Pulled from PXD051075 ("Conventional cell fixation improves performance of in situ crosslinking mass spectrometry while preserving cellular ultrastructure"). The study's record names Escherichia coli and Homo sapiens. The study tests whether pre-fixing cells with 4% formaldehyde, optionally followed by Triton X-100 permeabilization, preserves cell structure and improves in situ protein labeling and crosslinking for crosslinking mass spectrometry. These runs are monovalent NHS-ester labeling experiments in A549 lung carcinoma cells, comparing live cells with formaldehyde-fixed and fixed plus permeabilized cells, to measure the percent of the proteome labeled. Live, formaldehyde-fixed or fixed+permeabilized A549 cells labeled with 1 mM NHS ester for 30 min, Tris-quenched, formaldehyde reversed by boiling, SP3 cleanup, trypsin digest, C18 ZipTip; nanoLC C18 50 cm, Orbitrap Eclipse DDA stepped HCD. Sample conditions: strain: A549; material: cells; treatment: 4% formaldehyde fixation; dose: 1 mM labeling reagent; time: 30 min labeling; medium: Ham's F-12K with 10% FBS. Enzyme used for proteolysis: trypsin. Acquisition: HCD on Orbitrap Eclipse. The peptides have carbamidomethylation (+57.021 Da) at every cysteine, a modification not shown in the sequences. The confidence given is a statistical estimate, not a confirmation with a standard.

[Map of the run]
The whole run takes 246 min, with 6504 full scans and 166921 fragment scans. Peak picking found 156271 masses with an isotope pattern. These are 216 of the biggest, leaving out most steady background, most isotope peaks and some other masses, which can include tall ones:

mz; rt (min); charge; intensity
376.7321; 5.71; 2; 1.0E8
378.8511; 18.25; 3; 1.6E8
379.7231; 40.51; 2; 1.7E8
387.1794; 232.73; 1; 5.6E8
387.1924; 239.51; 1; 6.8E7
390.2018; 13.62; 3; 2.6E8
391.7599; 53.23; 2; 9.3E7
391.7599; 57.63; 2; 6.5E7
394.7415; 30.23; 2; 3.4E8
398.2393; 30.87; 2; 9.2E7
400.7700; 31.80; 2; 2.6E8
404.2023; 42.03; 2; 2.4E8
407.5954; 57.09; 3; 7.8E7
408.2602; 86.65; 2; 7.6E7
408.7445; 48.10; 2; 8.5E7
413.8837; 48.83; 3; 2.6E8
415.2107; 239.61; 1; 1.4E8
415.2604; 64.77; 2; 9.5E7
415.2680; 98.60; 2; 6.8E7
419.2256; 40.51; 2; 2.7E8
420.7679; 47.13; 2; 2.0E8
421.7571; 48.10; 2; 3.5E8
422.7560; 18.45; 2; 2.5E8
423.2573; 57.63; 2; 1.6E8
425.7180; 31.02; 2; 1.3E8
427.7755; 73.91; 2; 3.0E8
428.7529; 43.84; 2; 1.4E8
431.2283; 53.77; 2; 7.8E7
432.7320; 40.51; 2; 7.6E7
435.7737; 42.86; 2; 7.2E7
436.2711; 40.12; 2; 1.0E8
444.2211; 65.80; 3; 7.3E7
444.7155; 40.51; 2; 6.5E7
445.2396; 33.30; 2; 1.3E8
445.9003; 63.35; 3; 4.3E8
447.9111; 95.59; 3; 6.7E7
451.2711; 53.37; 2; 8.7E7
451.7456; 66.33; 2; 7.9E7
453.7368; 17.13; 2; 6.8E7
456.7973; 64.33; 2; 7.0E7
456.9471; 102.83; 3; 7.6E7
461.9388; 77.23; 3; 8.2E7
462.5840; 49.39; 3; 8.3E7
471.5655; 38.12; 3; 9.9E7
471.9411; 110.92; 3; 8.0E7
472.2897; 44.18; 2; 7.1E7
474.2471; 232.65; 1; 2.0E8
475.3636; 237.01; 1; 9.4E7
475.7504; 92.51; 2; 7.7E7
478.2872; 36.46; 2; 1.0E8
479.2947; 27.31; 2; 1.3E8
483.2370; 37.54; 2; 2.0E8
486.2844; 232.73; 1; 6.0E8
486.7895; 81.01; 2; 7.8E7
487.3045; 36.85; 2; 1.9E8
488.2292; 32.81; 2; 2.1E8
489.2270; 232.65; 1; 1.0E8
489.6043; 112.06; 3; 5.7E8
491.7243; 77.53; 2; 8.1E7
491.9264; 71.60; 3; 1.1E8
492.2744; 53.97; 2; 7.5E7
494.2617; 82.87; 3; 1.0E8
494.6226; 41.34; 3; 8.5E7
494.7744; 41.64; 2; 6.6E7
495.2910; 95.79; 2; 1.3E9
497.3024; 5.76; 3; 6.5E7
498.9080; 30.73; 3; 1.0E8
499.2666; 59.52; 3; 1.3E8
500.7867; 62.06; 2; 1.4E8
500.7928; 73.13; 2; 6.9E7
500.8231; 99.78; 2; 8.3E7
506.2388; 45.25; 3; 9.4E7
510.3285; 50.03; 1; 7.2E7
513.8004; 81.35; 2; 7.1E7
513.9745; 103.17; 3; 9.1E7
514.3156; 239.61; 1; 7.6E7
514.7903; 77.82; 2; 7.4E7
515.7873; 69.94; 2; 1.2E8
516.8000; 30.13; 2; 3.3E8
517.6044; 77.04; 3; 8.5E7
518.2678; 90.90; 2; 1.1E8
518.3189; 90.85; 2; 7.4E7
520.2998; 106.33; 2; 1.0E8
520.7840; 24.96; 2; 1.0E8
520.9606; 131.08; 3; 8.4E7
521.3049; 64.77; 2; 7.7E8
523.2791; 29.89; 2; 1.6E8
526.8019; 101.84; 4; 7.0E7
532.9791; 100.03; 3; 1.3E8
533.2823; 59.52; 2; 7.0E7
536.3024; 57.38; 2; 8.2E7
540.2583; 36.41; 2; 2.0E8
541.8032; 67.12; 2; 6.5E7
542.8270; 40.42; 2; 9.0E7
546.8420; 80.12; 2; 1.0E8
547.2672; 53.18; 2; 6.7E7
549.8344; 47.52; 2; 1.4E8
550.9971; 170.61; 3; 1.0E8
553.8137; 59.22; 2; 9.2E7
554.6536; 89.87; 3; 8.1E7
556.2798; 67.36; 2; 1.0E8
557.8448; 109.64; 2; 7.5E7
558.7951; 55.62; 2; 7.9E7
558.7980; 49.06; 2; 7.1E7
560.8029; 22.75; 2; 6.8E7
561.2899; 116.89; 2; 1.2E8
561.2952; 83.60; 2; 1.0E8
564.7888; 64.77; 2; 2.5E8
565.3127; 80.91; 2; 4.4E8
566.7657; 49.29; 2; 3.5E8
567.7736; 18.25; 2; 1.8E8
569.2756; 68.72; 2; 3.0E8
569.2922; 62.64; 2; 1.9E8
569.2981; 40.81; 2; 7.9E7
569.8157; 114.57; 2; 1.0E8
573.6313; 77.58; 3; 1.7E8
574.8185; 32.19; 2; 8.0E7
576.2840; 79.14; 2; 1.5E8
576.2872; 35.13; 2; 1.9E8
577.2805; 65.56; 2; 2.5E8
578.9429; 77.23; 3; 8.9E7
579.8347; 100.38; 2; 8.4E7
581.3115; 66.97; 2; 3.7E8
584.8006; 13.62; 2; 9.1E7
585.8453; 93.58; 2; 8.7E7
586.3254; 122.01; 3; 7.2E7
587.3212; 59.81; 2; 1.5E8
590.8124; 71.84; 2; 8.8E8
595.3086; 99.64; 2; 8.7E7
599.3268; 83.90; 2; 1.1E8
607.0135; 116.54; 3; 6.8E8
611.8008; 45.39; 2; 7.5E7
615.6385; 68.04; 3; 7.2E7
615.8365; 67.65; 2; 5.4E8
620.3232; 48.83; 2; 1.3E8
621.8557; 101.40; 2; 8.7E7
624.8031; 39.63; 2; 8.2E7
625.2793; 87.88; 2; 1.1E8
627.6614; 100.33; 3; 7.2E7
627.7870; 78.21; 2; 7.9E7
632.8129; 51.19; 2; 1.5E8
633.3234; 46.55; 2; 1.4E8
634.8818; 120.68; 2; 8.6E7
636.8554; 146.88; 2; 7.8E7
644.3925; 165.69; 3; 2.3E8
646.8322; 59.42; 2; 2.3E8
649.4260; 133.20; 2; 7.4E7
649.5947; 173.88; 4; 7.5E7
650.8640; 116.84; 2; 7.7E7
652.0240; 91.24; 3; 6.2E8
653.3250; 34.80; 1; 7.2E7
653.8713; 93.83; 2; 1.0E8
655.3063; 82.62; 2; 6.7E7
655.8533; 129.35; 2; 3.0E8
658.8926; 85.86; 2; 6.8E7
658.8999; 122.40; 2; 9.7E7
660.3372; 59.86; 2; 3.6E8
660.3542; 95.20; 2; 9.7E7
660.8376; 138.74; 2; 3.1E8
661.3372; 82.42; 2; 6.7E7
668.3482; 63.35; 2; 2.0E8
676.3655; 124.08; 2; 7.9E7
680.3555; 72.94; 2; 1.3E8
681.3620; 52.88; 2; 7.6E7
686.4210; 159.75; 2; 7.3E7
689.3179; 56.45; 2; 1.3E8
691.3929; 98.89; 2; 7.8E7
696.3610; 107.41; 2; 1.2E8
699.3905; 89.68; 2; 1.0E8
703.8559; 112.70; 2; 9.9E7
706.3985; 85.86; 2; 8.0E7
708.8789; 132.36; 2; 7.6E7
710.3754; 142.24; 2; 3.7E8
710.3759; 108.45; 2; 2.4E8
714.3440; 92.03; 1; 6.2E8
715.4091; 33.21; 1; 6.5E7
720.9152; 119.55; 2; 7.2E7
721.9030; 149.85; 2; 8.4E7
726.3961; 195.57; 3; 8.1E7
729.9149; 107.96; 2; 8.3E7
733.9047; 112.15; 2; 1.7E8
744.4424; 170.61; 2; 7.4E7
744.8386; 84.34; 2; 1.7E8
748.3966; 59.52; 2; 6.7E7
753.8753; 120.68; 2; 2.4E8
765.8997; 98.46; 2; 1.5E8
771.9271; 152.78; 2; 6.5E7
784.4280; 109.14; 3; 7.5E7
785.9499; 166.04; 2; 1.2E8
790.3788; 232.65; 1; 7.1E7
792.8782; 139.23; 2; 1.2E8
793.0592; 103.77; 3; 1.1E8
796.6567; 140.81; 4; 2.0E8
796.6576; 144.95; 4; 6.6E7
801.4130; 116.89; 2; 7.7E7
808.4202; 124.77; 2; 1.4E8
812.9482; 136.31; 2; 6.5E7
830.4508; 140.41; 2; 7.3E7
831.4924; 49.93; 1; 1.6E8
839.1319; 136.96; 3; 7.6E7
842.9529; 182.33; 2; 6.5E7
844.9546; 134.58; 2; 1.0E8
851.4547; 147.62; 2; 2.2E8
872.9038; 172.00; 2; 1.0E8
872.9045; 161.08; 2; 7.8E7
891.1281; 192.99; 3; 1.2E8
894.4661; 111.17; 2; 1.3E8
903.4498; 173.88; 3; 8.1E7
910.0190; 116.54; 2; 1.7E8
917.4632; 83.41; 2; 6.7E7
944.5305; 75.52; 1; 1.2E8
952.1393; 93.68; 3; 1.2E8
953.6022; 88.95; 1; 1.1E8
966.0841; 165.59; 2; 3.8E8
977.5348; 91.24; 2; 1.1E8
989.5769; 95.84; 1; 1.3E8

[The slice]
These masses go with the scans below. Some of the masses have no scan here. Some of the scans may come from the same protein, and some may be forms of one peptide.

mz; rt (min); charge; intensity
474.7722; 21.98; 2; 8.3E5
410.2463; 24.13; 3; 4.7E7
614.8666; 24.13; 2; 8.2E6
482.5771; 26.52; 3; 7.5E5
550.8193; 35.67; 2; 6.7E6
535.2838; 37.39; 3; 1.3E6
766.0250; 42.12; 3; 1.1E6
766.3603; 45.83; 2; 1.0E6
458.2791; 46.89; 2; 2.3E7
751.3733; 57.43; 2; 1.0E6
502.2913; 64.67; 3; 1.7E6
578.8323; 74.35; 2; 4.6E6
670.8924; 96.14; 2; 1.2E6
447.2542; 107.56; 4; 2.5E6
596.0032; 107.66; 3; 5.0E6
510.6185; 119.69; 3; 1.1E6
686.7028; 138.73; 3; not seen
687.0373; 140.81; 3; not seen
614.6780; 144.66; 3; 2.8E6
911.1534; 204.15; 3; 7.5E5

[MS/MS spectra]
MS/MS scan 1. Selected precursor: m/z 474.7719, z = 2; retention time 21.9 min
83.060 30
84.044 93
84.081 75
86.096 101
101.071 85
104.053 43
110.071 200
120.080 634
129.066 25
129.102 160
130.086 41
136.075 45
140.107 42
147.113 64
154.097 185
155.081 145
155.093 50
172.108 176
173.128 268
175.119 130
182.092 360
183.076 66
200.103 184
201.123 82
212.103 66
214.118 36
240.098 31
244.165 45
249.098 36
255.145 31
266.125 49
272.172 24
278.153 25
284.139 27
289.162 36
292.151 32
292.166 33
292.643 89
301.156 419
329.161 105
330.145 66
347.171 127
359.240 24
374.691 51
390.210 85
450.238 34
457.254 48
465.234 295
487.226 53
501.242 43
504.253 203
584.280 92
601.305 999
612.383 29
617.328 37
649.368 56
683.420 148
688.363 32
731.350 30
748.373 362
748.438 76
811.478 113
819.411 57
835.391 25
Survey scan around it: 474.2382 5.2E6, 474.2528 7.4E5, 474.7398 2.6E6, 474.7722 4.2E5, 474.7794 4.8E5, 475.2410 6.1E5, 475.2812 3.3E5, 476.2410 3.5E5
Fragment matches:
m/z 84.04: immonium Q-NH3
m/z 86.10: immonium L/I
m/z 101.07: immonium Q
m/z 110.07: immonium H
m/z 175.12: y1
m/z 249.10: b2-NH3
m/z 255.15: y2-NH3
m/z 266.13: b2
m/z 272.17: y2
m/z 612.38: y5
m/z 683.42: y6
m/z 811.48: y7
Call: HQAVQLPR
Assignment confidence: 90%
Protein: Polypyrimidine tract-binding protein 3 (PTBP3, O95758)
Likely co-fragmented peptide: QAFPNTNR (2+, m/z 474.24): b2 200.10, y2 289.16, b3 347.17, y3 390.21, y4 504.25, y5 601.31, y6 748.37, y7 819.41

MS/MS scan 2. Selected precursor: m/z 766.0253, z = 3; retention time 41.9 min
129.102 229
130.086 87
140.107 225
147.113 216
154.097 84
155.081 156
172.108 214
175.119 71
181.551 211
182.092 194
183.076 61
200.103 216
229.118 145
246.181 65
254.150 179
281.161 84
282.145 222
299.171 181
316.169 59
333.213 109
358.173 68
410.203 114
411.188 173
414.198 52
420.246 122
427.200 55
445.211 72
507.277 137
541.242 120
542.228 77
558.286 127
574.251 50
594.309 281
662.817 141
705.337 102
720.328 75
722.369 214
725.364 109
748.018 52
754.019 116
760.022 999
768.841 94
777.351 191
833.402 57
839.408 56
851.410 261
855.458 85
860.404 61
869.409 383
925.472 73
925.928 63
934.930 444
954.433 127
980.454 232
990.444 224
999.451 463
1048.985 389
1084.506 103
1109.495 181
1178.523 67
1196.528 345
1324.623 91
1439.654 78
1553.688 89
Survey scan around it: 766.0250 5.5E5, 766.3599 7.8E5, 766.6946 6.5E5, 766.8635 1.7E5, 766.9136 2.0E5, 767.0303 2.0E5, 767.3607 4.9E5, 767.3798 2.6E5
Fragment matches:
m/z 129.10: y1-H2O
m/z 130.09: y1-NH3
m/z 147.11: y1
m/z 172.11: a2
m/z 182.09: b2-H2O
m/z 183.08: b2-NH3
m/z 200.10: b2
m/z 229.12: internal VE
m/z 246.18: y2
m/z 281.16: b3-H2O
m/z 282.15: b3-NH3
m/z 299.17: b3
m/z 316.17: internal MK[Propionyl]
m/z 333.21: y3
m/z 358.17: internal NDK
m/z 410.20: b4-H2O
m/z 411.19: b4-NH3
m/z 414.20: internal K[Propionyl]ND
m/z 420.25: y4
m/z 427.20: internal EMK[Propionyl]-H2O
m/z 445.21: internal EMK[Propionyl]
m/z 507.28: y5
m/z 541.24: b5-H2O
m/z 542.23: b5-NH3
m/z 594.31: y6
m/z 662.82: y12(2+)
m/z 705.34: y7-NH3
m/z 720.33: y13(2+)
m/z 722.37: y7
m/z 725.36: b6-H2O
m/z 760.02: precursor-H2O(3+)
m/z 768.84: y14-NH3(2+)
m/z 777.35: y14(2+)
m/z 833.40: y8-H2O
m/z 839.41: b7-H2O
m/z 851.41: y8
m/z 860.40: y15-H2O(2+)
m/z 869.41: y15(2+)
m/z 925.93: y16-H2O(2+)
m/z 934.93: y16(2+)
m/z 954.43: b8-H2O
m/z 980.45: y9
m/z 990.44: y17-H2O(2+)
m/z 999.45: y17(2+)
m/z 1048.99: y18(2+)
m/z 1084.51: y19(2+)
m/z 1109.50: y10
m/z 1178.52: y11-H2O
m/z 1196.53: y11
m/z 1324.62: y12
m/z 1439.65: y13
m/z 1553.69: y14
Call: QAVEMK[Propionyl]NDKSEEEQSSSSVK
Assignment confidence: 90%
Protein: Heterogeneous nuclear ribonucleoproteins C1/C2 (HNRNPC, P07910)

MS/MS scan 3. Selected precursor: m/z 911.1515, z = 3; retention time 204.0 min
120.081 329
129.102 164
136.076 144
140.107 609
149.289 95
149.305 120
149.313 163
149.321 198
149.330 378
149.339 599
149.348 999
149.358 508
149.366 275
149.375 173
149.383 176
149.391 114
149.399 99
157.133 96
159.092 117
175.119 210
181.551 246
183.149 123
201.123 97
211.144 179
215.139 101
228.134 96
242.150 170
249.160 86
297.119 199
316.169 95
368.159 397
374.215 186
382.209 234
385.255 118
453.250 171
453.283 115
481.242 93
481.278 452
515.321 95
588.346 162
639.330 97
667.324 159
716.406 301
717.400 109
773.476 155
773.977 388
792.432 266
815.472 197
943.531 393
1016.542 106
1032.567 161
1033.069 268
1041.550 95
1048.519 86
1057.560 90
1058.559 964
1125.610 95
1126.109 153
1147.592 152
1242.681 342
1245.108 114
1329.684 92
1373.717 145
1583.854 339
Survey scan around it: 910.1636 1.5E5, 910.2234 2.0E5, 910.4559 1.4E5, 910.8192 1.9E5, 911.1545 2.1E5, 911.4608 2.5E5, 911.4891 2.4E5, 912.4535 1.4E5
Fragment matches:
m/z 120.08: immonium F
m/z 136.08: immonium Y
m/z 159.09: immonium W
m/z 175.12: y1
m/z 228.13: internal GAV
m/z 368.16: b3
m/z 374.22: y3
m/z 382.21: internal PGLN
m/z 453.25: a4
m/z 481.24: b4
m/z 481.28: internal PGLNV
m/z 588.35: y5
m/z 639.33: a5
m/z 667.32: b5
m/z 716.41: y6
m/z 815.47: y7
m/z 943.53: y9
m/z 1033.07: y19(2+)
m/z 1048.52: b9
m/z 1057.56: y10
m/z 1126.11: y20(2+)
m/z 1147.59: b10
Call: YGFLWPGLNVPLM[Oxidation]K[Acetyl]NGAVQTIAQR
Assignment confidence: 85%
Close rivals: another sequence or form (15%)
Protein: Small ribosomal subunit protein uS5m (MRPS5, P82675)

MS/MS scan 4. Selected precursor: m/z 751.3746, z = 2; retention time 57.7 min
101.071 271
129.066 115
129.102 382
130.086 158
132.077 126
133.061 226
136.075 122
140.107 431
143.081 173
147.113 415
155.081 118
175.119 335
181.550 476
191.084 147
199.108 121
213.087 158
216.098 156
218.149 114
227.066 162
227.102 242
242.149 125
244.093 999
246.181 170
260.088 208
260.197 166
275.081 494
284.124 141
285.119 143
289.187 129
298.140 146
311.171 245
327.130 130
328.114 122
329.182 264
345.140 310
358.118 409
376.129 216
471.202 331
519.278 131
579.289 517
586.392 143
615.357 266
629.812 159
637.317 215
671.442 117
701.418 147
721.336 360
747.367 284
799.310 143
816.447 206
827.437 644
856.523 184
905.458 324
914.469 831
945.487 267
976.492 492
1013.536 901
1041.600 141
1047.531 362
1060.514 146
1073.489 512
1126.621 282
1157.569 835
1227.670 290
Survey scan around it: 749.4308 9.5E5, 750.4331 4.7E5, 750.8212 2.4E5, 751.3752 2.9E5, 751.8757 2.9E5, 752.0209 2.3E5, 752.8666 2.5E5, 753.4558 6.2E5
Fragment matches:
m/z 175.12: y1
m/z 244.09: internal DAG
m/z 275.08: b2
m/z 284.12: internal PDA
m/z 358.12: b3-H2O
m/z 376.13: b3
m/z 471.20: b4-H2O
m/z 615.36: y6
m/z 827.44: y8
m/z 914.47: y9
m/z 1013.54: y10
m/z 1126.62: y11
m/z 1227.67: y12
Call: NCTIVSPDAGGAK[Propionyl]R
Assignment confidence: 90%
Protein: Ribose-phosphate pyrophosphokinase 1 (PRPS1, P60891)

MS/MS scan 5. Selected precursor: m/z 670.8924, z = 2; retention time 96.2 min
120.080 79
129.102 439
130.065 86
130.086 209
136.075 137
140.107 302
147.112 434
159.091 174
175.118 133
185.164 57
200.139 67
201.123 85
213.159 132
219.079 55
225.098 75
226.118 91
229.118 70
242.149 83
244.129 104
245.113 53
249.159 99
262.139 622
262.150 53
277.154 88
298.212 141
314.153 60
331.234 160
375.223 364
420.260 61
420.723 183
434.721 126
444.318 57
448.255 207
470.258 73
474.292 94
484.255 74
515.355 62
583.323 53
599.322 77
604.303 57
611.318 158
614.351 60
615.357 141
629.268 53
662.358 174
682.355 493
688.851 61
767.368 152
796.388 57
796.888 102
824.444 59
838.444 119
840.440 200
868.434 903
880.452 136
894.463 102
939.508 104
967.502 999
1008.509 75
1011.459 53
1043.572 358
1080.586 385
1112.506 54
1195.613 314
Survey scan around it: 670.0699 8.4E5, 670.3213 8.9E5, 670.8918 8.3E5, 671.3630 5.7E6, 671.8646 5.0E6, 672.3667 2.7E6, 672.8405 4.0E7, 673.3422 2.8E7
Fragment matches:
m/z 129.10: y1-H2O
m/z 130.09: y1-NH3
m/z 147.11: y1
m/z 298.21: b2
m/z 331.23: y2
m/z 444.32: y3
m/z 470.26: b4
m/z 515.36: y4
m/z 614.35: y10(2+)
m/z 1043.57: y9
Call: LK[Propionyl]GDDLQAIK[Propionyl]K
Assignment confidence: 90%
Protein: Heterogeneous nuclear ribonucleoproteins C1/C2 (HNRNPC, P07910)

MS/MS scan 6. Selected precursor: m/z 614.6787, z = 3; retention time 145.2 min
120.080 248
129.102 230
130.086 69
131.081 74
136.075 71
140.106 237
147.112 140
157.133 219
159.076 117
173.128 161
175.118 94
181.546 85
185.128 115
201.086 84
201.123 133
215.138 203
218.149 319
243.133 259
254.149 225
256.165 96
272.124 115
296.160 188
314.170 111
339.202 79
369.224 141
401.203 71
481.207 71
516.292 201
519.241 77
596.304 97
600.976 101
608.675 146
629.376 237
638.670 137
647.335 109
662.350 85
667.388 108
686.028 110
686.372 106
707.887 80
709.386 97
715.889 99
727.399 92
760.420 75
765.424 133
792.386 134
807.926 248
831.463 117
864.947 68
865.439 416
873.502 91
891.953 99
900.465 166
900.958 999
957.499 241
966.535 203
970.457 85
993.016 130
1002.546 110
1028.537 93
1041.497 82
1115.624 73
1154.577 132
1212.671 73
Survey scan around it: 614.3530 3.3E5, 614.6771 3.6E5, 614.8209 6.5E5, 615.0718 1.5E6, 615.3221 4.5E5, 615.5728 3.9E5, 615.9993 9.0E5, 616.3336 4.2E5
Fragment matches:
m/z 129.10: y1-H2O
m/z 130.09: y1-NH3
m/z 147.11: y1
m/z 296.16: b2-NH3
m/z 596.30: b5-H2O
m/z 608.68: precursor-H2O(3+)
m/z 709.39: b6-H2O
m/z 715.89: y12(2+)
m/z 727.40: b6
m/z 765.42: y13(2+)
m/z 873.50: y7
m/z 1002.55: y8
m/z 1115.62: y9
Call: QK[Propionyl]VDSLLENLEKIEK
Assignment confidence: 40%
Close rivals: another sequence or form (60%)
Protein: Heterogeneous nuclear ribonucleoproteins C1/C2 (HNRNPC, P07910) (or a close relative), if the peptide is right

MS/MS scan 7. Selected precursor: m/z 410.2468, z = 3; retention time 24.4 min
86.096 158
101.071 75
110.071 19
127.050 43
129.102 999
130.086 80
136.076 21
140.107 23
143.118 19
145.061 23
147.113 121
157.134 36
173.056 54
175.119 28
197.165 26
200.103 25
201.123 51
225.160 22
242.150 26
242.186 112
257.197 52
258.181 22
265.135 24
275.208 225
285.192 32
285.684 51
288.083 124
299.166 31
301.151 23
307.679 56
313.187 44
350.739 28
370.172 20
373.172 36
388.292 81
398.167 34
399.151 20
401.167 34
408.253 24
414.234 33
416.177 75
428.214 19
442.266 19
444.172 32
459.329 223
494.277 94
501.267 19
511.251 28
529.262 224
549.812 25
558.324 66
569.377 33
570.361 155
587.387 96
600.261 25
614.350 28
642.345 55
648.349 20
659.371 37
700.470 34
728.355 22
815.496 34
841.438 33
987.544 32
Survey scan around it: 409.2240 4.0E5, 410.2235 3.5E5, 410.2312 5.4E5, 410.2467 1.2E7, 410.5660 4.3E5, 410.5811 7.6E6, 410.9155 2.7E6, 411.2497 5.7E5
Fragment matches:
m/z 86.10: immonium L/I
m/z 101.07: immonium Q
m/z 129.10: y1-H2O
m/z 130.09: y1-NH3
m/z 145.06: internal GD-CO
m/z 147.11: y1
m/z 173.06: internal GD
m/z 200.10: internal QA
m/z 225.16: b2-NH3
m/z 242.15: internal LQ
m/z 242.19: b2
m/z 257.20: y2-H2O
m/z 258.18: y2-NH3
m/z 265.14: b5(2+)
m/z 275.21: y2
m/z 285.68: y5-NH3(2+)
m/z 288.08: internal GDD
m/z 301.15: internal KGD
m/z 313.19: internal LQA
m/z 350.74: y6(2+)
m/z 388.29: y3
m/z 401.17: internal GDDL
m/z 408.25: y7(2+)
m/z 414.23: b4
m/z 416.18: internal KGDD
m/z 428.21: internal DLQA
m/z 459.33: y4
m/z 494.28: y9(2+)
m/z 501.27: a5
m/z 511.25: b5-H2O
m/z 529.26: b5
m/z 549.81: y10-NH3(2+)
m/z 558.32: y10(2+)
m/z 570.36: y5-NH3
m/z 587.39: y5
m/z 614.35: a6
m/z 642.35: b6
m/z 700.47: y6
m/z 815.50: y7
m/z 841.44: b8
m/z 987.54: y9
Call: LKGDDLQAIKK
Assignment confidence: 99%
Protein: Heterogeneous nuclear ribonucleoproteins C1/C2 (HNRNPC, P07910)

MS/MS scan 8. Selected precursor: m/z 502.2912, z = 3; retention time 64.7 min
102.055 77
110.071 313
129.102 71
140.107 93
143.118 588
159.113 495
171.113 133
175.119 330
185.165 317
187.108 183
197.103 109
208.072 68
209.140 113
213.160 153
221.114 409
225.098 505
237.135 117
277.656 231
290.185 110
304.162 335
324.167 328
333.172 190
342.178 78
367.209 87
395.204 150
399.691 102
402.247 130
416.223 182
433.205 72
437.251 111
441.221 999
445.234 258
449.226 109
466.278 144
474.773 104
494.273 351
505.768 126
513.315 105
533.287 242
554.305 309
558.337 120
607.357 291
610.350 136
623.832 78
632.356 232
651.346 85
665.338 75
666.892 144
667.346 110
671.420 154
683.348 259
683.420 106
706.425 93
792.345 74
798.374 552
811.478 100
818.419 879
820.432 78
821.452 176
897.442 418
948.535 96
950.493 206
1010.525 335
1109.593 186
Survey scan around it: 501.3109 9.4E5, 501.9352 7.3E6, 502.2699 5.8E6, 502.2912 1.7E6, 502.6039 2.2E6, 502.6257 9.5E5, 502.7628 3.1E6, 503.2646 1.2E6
Fragment matches:
m/z 110.07: immonium H
m/z 175.12: y1
m/z 474.77: y8(2+)
m/z 513.32: y4
m/z 610.35: y10(2+)
m/z 666.89: y11(2+)
m/z 683.42: y6
m/z 811.48: y7
m/z 948.54: y8
Call: ATLSK[Propionyl]HQAVQLPR
Assignment confidence: 35%
Close rivals: another sequence or form (65%)
Protein: Polypyrimidine tract-binding protein 3 (PTBP3, O95758), if the peptide is right

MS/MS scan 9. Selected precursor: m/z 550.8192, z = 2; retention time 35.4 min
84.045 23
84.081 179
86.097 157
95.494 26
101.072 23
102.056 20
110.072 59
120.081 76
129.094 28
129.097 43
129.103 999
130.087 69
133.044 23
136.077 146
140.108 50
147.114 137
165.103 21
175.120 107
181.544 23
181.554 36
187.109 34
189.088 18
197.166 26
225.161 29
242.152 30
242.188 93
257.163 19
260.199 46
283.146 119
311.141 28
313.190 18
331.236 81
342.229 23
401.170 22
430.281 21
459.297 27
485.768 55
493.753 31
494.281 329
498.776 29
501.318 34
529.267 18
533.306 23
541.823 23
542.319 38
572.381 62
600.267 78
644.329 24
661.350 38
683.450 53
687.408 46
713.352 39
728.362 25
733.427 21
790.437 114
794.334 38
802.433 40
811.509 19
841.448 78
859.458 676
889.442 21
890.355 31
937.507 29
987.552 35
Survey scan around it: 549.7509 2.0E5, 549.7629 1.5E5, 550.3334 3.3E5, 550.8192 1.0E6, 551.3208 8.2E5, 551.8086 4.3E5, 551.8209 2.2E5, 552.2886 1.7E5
Against scan 7, the neutral mass is about 128.09 Da lighter. Shared peaks include that scan's b2, b5, b8 and y1. Moved by the same mass: scan 7's y3 to 260.20 (y2 here), y4 to 331.24 (y3 here), y5 to 459.30 (y4 here), y6 to 572.38 (y5 here), y7 to 687.41 (y6 here).
Fragment matches:
m/z 84.05: immonium Q-NH3
m/z 84.08: immonium K-NH3
m/z 86.10: immonium L/I
m/z 101.07: immonium Q
m/z 129.10: y1-H2O
m/z 130.09: y1-NH3
m/z 147.11: y1
m/z 225.16: b2-NH3
m/z 242.15: internal LQ
m/z 242.19: b2
m/z 260.20: y2
m/z 313.19: internal LQA
m/z 331.24: y3
m/z 401.17: internal GDDL
m/z 459.30: y4
m/z 485.77: y9-NH3(2+)
m/z 494.28: y9(2+)
m/z 529.27: b5
m/z 541.82: precursor-H2O(2+)
m/z 572.38: y5
m/z 687.41: y6
m/z 802.43: y7
m/z 841.45: b8
m/z 859.46: y8
m/z 937.51: b9-NH3
m/z 987.55: y9
Call: LKGDDLQAIK
Assignment confidence: 99%
Protein: Heterogeneous nuclear ribonucleoproteins C1/C2 (HNRNPC, P07910) (or a close relative)

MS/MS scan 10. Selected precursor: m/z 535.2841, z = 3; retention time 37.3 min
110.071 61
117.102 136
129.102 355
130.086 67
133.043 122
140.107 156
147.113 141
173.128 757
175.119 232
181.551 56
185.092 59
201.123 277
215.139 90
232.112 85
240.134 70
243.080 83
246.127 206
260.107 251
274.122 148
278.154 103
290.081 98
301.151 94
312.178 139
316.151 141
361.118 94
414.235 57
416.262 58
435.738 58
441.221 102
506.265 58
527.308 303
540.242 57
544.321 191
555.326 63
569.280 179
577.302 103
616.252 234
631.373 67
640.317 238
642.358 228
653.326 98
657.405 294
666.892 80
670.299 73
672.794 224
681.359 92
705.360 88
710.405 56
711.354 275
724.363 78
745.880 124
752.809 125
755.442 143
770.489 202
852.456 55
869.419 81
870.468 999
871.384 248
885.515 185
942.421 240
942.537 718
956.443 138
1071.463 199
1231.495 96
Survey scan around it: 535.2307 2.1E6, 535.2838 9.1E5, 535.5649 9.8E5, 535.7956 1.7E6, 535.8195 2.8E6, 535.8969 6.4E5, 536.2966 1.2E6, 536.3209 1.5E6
Fragment matches:
m/z 129.10: y1-H2O
m/z 130.09: y1-NH3
m/z 147.11: y1
m/z 215.14: a2
m/z 278.15: y2
m/z 506.27: y4
m/z 577.30: y5
m/z 681.36: y11(2+)
m/z 705.36: y6
m/z 745.88: y12(2+)
Call: IEKEQSK[Propionyl]QAVEMK
Assignment confidence: 20%
Close rivals: IEK[Propionyl]EQSKQAVEMK (20%); another sequence or form (60%)
The doubt is over which residue is modified.
Protein: Heterogeneous nuclear ribonucleoproteins C1/C2 (HNRNPC, P07910), if the peptide is right

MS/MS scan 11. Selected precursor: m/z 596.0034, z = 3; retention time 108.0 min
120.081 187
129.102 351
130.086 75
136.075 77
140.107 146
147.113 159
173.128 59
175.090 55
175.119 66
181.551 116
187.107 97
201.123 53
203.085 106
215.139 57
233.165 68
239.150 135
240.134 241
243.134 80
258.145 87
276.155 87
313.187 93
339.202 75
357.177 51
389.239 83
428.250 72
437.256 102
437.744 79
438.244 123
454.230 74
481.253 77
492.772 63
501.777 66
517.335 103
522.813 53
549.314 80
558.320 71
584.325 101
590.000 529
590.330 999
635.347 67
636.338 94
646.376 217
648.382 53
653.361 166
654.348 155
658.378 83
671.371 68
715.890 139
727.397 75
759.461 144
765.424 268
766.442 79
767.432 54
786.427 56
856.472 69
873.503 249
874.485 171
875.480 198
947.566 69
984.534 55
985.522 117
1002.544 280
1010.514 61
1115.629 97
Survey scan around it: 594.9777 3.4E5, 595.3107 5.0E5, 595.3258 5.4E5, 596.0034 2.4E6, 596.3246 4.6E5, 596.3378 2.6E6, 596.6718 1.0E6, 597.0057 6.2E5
Fragment matches:
m/z 120.08: b2-H2O(2+)
m/z 129.10: y1-H2O
m/z 130.09: y1-NH3
m/z 147.11: y1
m/z 173.13: internal SL-CO
m/z 201.12: internal SL
m/z 215.14: internal LE-CO
m/z 239.15: b2-H2O
m/z 240.13: b2-NH3
m/z 243.13: internal LE
m/z 258.15: y2-H2O
m/z 276.16: y2
m/z 339.20: b3-NH3
m/z 357.18: internal LEN
m/z 389.24: y3
m/z 428.25: y7-H2O(2+)
m/z 437.26: y7(2+)
m/z 454.23: b4-NH3
m/z 492.77: y8-H2O(2+)
m/z 501.78: y8(2+)
m/z 517.34: y4
m/z 549.31: y9-H2O(2+)
m/z 558.32: y9(2+)
m/z 590.00: precursor-H2O(3+)
m/z 590.33: precursor-NH3(3+)
m/z 646.38: y5
m/z 653.36: b6-H2O
m/z 654.35: b6-NH3
m/z 658.38: y11(2+)
m/z 671.37: b6
m/z 715.89: y12(2+)
m/z 759.46: y6
m/z 765.42: y13(2+)
m/z 766.44: b7-H2O
m/z 767.43: b7-NH3
m/z 856.47: y7-NH3
m/z 873.50: y7
m/z 984.53: y8-H2O
m/z 985.52: y8-NH3
m/z 1002.54: y8
m/z 1010.51: b9-NH3
m/z 1115.63: y9
Call: QKVDSLLENLEKIEK
Assignment confidence: 99%
Protein: Heterogeneous nuclear ribonucleoproteins C1/C2 (HNRNPC, P07910) (or a close relative)

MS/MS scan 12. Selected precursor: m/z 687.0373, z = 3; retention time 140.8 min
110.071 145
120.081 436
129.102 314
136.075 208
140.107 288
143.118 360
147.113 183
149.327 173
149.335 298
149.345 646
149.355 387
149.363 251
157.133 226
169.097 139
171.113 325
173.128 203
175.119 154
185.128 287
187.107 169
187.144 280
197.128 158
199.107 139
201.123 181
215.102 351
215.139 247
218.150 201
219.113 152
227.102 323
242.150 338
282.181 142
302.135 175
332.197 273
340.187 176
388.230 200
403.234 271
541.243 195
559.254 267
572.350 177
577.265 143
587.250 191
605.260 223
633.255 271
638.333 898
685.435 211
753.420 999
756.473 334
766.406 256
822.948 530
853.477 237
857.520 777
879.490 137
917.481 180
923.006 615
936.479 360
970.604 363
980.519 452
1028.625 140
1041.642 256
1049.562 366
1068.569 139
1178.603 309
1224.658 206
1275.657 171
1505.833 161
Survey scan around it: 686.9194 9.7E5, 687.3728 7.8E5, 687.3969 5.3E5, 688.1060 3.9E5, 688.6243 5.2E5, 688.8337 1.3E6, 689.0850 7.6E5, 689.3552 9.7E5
Fragment matches: none made
Call: none found

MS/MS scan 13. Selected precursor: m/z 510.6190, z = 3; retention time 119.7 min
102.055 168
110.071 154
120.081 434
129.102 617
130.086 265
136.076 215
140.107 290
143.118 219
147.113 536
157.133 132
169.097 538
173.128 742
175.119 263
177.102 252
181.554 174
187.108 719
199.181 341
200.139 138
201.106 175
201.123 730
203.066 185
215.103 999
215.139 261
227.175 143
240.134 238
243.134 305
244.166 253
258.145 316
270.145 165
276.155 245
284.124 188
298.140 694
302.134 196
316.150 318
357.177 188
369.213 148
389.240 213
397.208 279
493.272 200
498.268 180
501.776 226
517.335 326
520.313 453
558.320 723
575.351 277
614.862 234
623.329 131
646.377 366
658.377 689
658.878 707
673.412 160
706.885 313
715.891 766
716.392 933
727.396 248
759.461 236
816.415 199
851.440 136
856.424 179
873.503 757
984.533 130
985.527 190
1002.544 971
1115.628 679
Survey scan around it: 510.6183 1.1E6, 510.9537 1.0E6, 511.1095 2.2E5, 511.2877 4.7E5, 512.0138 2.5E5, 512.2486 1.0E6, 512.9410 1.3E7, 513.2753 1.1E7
Against scan 11, this peptide measures about 256.15 Da lighter. Shared peaks include scan 11's y6, y7, y8, y8(2+), y9, y9(2+), y11(2+) and y12(2+).
Fragment matches:
m/z 102.06: immonium E
m/z 129.10: y1-H2O
m/z 130.09: y1-NH3
m/z 147.11: y1
m/z 173.13: internal SL-CO
m/z 187.11: a2
m/z 199.18: internal LL-CO
m/z 201.12: internal SL
m/z 203.07: internal DS
m/z 215.10: b2
m/z 215.14: internal LE-CO
m/z 227.18: internal LL
m/z 243.13: internal LE
m/z 258.15: y2-H2O
m/z 276.16: y2
m/z 284.12: b3-H2O
m/z 298.14: internal DSL-H2O
m/z 302.13: b3
m/z 316.15: internal DSL
m/z 357.18: internal LEN
m/z 389.24: y3
m/z 397.21: b4-H2O
m/z 501.78: y8(2+)
m/z 517.34: y4
m/z 558.32: y9(2+)
m/z 614.86: y10(2+)
m/z 646.38: y5
m/z 658.38: y11(2+)
m/z 658.88: y11(2+) 13C
m/z 706.89: y12-H2O(2+)
m/z 715.89: y12(2+)
m/z 716.39: y12(2+) 13C
m/z 759.46: y6
m/z 873.50: y7
m/z 984.53: y8-H2O
m/z 985.53: y8-NH3
m/z 1002.54: y8
m/z 1115.63: y9
Call: VDSLLENLEKIEK
Assignment confidence: 99%
Protein: Heterogeneous nuclear ribonucleoproteins C1/C2 (HNRNPC, P07910) (or a close relative)

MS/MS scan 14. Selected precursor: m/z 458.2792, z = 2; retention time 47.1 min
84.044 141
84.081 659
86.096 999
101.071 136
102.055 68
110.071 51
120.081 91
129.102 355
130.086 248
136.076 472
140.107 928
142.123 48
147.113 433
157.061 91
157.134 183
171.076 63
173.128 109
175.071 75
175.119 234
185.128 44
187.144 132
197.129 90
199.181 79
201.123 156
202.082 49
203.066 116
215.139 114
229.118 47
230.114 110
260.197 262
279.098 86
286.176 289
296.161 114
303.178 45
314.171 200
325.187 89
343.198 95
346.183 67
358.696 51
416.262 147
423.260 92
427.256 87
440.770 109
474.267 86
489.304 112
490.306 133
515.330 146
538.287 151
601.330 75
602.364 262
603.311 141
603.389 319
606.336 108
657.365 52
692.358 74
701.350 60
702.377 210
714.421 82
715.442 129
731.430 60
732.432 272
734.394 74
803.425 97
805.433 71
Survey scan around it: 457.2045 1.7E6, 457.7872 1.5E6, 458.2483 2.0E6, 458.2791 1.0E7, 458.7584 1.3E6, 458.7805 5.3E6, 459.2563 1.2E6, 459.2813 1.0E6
Fragment matches:
m/z 84.04: immonium E-H2O
m/z 84.08: immonium K-NH3
m/z 86.10: immonium L/I
m/z 101.07: immonium Q
m/z 102.06: immonium E
m/z 129.10: y1-H2O
m/z 130.09: y1-NH3
m/z 147.11: y1
m/z 157.13: a1
m/z 260.20: y2
m/z 286.18: a2
m/z 296.16: b2-H2O
m/z 314.17: b2
m/z 325.19: internal LTQ-H2O
m/z 343.20: internal LTQ
m/z 427.26: b3
m/z 489.30: y4
m/z 731.43: y6
Call: K[Propionyl]ELTQIK
Assignment confidence: 75%
Close rivals: [Propionyl]-KELTQIK (15%)
The doubt is over which residue is modified.
Protein: Heterogeneous nuclear ribonucleoproteins C1/C2 (HNRNPC, P07910) (or a close relative)

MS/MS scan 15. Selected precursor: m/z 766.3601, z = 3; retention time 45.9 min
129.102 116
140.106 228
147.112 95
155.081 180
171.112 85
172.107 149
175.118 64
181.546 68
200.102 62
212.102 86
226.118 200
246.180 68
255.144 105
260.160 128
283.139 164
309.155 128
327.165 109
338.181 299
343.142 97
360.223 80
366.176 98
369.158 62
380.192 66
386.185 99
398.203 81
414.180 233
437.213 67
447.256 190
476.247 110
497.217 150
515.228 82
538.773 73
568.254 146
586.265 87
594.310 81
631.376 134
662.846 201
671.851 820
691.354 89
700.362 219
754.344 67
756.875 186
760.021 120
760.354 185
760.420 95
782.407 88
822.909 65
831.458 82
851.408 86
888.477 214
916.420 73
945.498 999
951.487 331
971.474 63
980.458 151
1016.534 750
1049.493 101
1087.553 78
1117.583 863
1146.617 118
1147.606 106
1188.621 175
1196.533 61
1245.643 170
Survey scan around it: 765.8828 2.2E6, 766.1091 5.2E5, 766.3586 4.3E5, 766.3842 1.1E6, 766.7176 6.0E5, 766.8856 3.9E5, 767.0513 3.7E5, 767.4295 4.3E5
Fragment matches:
m/z 129.10: y1-H2O
m/z 147.11: y1
m/z 172.11: a2
m/z 200.10: b2
m/z 246.18: y2
m/z 594.31: y6
m/z 760.02: precursor-H2O(3+)
m/z 760.35: precursor-NH3(3+)
m/z 851.41: y8
m/z 916.42: b8
m/z 980.46: y9
m/z 1196.53: y11
Call: QAVEMKNDK[Propionyl]SEEEQSSSSVK isolated at M+1
Assignment confidence: 35%
Close rivals: another sequence or form (65%)
Protein: Heterogeneous nuclear ribonucleoproteins C1/C2 (HNRNPC, P07910), if the peptide is right

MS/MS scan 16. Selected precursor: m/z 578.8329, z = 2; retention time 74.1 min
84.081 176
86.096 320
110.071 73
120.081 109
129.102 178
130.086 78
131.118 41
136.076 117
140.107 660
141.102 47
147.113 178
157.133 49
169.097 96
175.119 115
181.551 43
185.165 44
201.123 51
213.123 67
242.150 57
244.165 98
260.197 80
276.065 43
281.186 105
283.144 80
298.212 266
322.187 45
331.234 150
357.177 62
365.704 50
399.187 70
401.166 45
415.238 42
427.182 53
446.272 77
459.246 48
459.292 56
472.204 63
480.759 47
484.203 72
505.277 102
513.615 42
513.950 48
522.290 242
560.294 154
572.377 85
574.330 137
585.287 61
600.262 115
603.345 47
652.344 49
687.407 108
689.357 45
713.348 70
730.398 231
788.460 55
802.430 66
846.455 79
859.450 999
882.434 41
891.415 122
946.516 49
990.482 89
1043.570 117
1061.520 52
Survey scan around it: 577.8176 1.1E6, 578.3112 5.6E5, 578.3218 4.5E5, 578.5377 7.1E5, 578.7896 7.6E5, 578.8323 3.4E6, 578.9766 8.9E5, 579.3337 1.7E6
Compared with scan 9, this peptide measures about 56.03 Da heavier. The peaks in common include that scan's y1, y2, y3, y4, y5, y6, y7 and y8. Shifted by that mass, divided by the ion's charge: that scan's b2 to 298.21, b5 to 585.29, y9 to 1043.57, y9(2+) to 522.29.
Fragment matches:
m/z 84.08: immonium K-NH3
m/z 86.10: immonium L/I
m/z 129.10: y1-H2O
m/z 130.09: y1-NH3
m/z 147.11: y1
m/z 242.15: internal K[Propionyl]G
m/z 260.20: y2
m/z 281.19: b2-NH3
m/z 298.21: b2
m/z 331.23: y3
m/z 357.18: internal K[Propionyl]GD
m/z 401.17: internal GDDL
m/z 459.29: y4
m/z 472.20: internal K[Propionyl]GDD
m/z 522.29: y9(2+)
m/z 572.38: y5
m/z 585.29: b5
m/z 687.41: y6
m/z 802.43: y7
m/z 859.45: y8
m/z 1043.57: y9
Call: LK[Propionyl]GDDLQAIK
Assignment confidence: 90%
Protein: Heterogeneous nuclear ribonucleoproteins C1/C2 (HNRNPC, P07910) (or a close relative)

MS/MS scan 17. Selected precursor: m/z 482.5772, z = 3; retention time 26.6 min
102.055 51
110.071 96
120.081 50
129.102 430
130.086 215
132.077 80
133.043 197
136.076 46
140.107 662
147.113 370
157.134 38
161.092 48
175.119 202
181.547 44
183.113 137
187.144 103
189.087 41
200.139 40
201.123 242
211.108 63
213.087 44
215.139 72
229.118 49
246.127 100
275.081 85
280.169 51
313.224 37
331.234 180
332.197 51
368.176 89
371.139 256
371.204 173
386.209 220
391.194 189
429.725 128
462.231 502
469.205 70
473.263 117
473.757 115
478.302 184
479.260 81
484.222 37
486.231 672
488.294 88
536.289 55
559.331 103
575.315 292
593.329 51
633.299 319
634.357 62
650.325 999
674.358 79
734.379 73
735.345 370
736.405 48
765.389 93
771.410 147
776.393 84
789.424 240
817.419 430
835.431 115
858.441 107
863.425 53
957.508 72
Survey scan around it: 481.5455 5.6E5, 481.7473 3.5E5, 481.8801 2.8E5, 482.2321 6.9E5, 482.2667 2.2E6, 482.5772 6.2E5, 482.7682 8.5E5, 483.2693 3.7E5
Compared with scan 4, this peptide measures about 56.02 Da lighter. Recurring here: scan 4's b2 and y1. Moved by the same mass: that scan's y6 to 559.33, y8 to 771.41, y9 to 858.44, y10 to 957.51.
Fragment matches:
m/z 133.04: immonium C(cam)
m/z 175.12: y1
m/z 275.08: b2
m/z 280.17: y6(2+)
m/z 386.21: y8(2+)
m/z 429.73: y9(2+)
m/z 479.26: y10(2+)
m/z 488.29: y5
m/z 559.33: y6
m/z 674.36: y7
m/z 771.41: y8
m/z 858.44: y9
m/z 957.51: y10
Call: NCTIVSPDAGGAKR
Assignment confidence: 90%
Protein: Ribose-phosphate pyrophosphokinase 1 (PRPS1, P60891)

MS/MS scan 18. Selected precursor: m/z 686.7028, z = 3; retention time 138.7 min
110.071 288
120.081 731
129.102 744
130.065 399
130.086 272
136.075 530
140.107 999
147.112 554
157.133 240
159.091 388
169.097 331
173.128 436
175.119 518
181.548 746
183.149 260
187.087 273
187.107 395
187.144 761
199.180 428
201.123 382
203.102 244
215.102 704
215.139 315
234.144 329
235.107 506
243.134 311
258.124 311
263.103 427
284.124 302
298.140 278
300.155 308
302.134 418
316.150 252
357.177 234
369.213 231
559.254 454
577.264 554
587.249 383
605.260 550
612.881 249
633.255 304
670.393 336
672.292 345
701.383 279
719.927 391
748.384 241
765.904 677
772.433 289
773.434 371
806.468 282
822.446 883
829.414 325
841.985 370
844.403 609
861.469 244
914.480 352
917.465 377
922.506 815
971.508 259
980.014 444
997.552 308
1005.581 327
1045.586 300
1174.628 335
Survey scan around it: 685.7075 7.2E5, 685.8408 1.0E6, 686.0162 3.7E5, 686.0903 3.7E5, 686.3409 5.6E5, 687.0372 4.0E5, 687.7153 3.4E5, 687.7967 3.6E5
Against scan 13, this peptide measures about 528.25 Da heavier. Recurring here: scan 13's b2, b3 and y1. Moved by the same mass, divided by the ion's charge: scan 13's y4 to 1045.59 (y8 here), y5 to 1174.63 (y9 here), y8(2+) to 765.90 (y12(2+) here), y9(2+) to 822.45 (y13(2+) here), y11(2+) to 922.51 (y15(2+) here).
Fragment matches:
m/z 129.10: y1-H2O
m/z 130.09: y1-NH3
m/z 147.11: y1
m/z 187.11: a2
m/z 215.10: b2
m/z 234.14: y2
m/z 284.12: b3-H2O
m/z 298.14: internal DSL-H2O
m/z 302.13: b3
m/z 316.15: internal DSL
m/z 357.18: internal LEN
m/z 701.38: y11(2+)
m/z 748.38: y6
m/z 765.90: y12(2+)
m/z 822.45: y13(2+)
m/z 861.47: y7
m/z 922.51: y15(2+)
m/z 971.51: y16-NH3(2+)
m/z 980.01: y16(2+)
m/z 1045.59: y8
m/z 1174.63: y9
Call: VDSLLENLEK[Propionyl]IEKEQSK
Assignment confidence: 90%
Protein: Heterogeneous nuclear ribonucleoproteins C1/C2 (HNRNPC, P07910) (or a close relative)

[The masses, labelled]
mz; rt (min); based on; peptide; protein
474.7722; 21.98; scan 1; HQAVQLPR; PTBP3
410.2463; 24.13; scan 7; LKGDDLQAIKK; HNRNPC
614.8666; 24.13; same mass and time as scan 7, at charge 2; LKGDDLQAIKK; HNRNPC
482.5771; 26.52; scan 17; NCTIVSPDAGGAKR; PRPS1
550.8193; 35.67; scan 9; LKGDDLQAIK; HNRNPC (or a close relative)
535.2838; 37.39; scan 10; IEKEQSK[Propionyl]QAVEMK (only a guess); HNRNPC, if the peptide is right
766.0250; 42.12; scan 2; QAVEMK[Propionyl]NDKSEEEQSSSSVK; HNRNPC
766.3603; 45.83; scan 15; QAVEMKNDK[Propionyl]SEEEQSSSSVK isolated at M+1 (only a guess); HNRNPC, if the peptide is right
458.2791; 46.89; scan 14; K[Propionyl]ELTQIK (site uncertain); HNRNPC (or a close relative)
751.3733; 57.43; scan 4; NCTIVSPDAGGAK[Propionyl]R; PRPS1
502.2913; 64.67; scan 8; ATLSK[Propionyl]HQAVQLPR (only a guess); PTBP3, if the peptide is right
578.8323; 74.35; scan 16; LK[Propionyl]GDDLQAIK; HNRNPC (or a close relative)
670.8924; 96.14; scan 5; LK[Propionyl]GDDLQAIK[Propionyl]K; HNRNPC
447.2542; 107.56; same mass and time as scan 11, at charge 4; QKVDSLLENLEKIEK; HNRNPC (or a close relative)
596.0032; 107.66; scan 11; QKVDSLLENLEKIEK; HNRNPC (or a close relative)
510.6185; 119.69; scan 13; VDSLLENLEKIEK; HNRNPC (or a close relative)
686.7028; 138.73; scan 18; VDSLLENLEK[Propionyl]IEKEQSK; HNRNPC (or a close relative)
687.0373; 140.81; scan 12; not assigned; -
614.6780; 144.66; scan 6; QK[Propionyl]VDSLLENLEKIEK (only a guess); HNRNPC (or a close relative), if the peptide is right
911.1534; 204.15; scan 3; YGFLWPGLNVPLM[Oxidation]K[Acetyl]NGAVQTIAQR; MRPS5

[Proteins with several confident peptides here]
- Scans 2, 5, 7, 9, 11, 13, 14, 16 and 18: 7 peptides of Heterogeneous nuclear ribonucleoproteins C1/C2 (HNRNPC, P07910). These scans cover residues 188-243 of its 306 residues. 5 of the peptides could also come from a close relative. Scans 6, 10 and 15 may belong here too.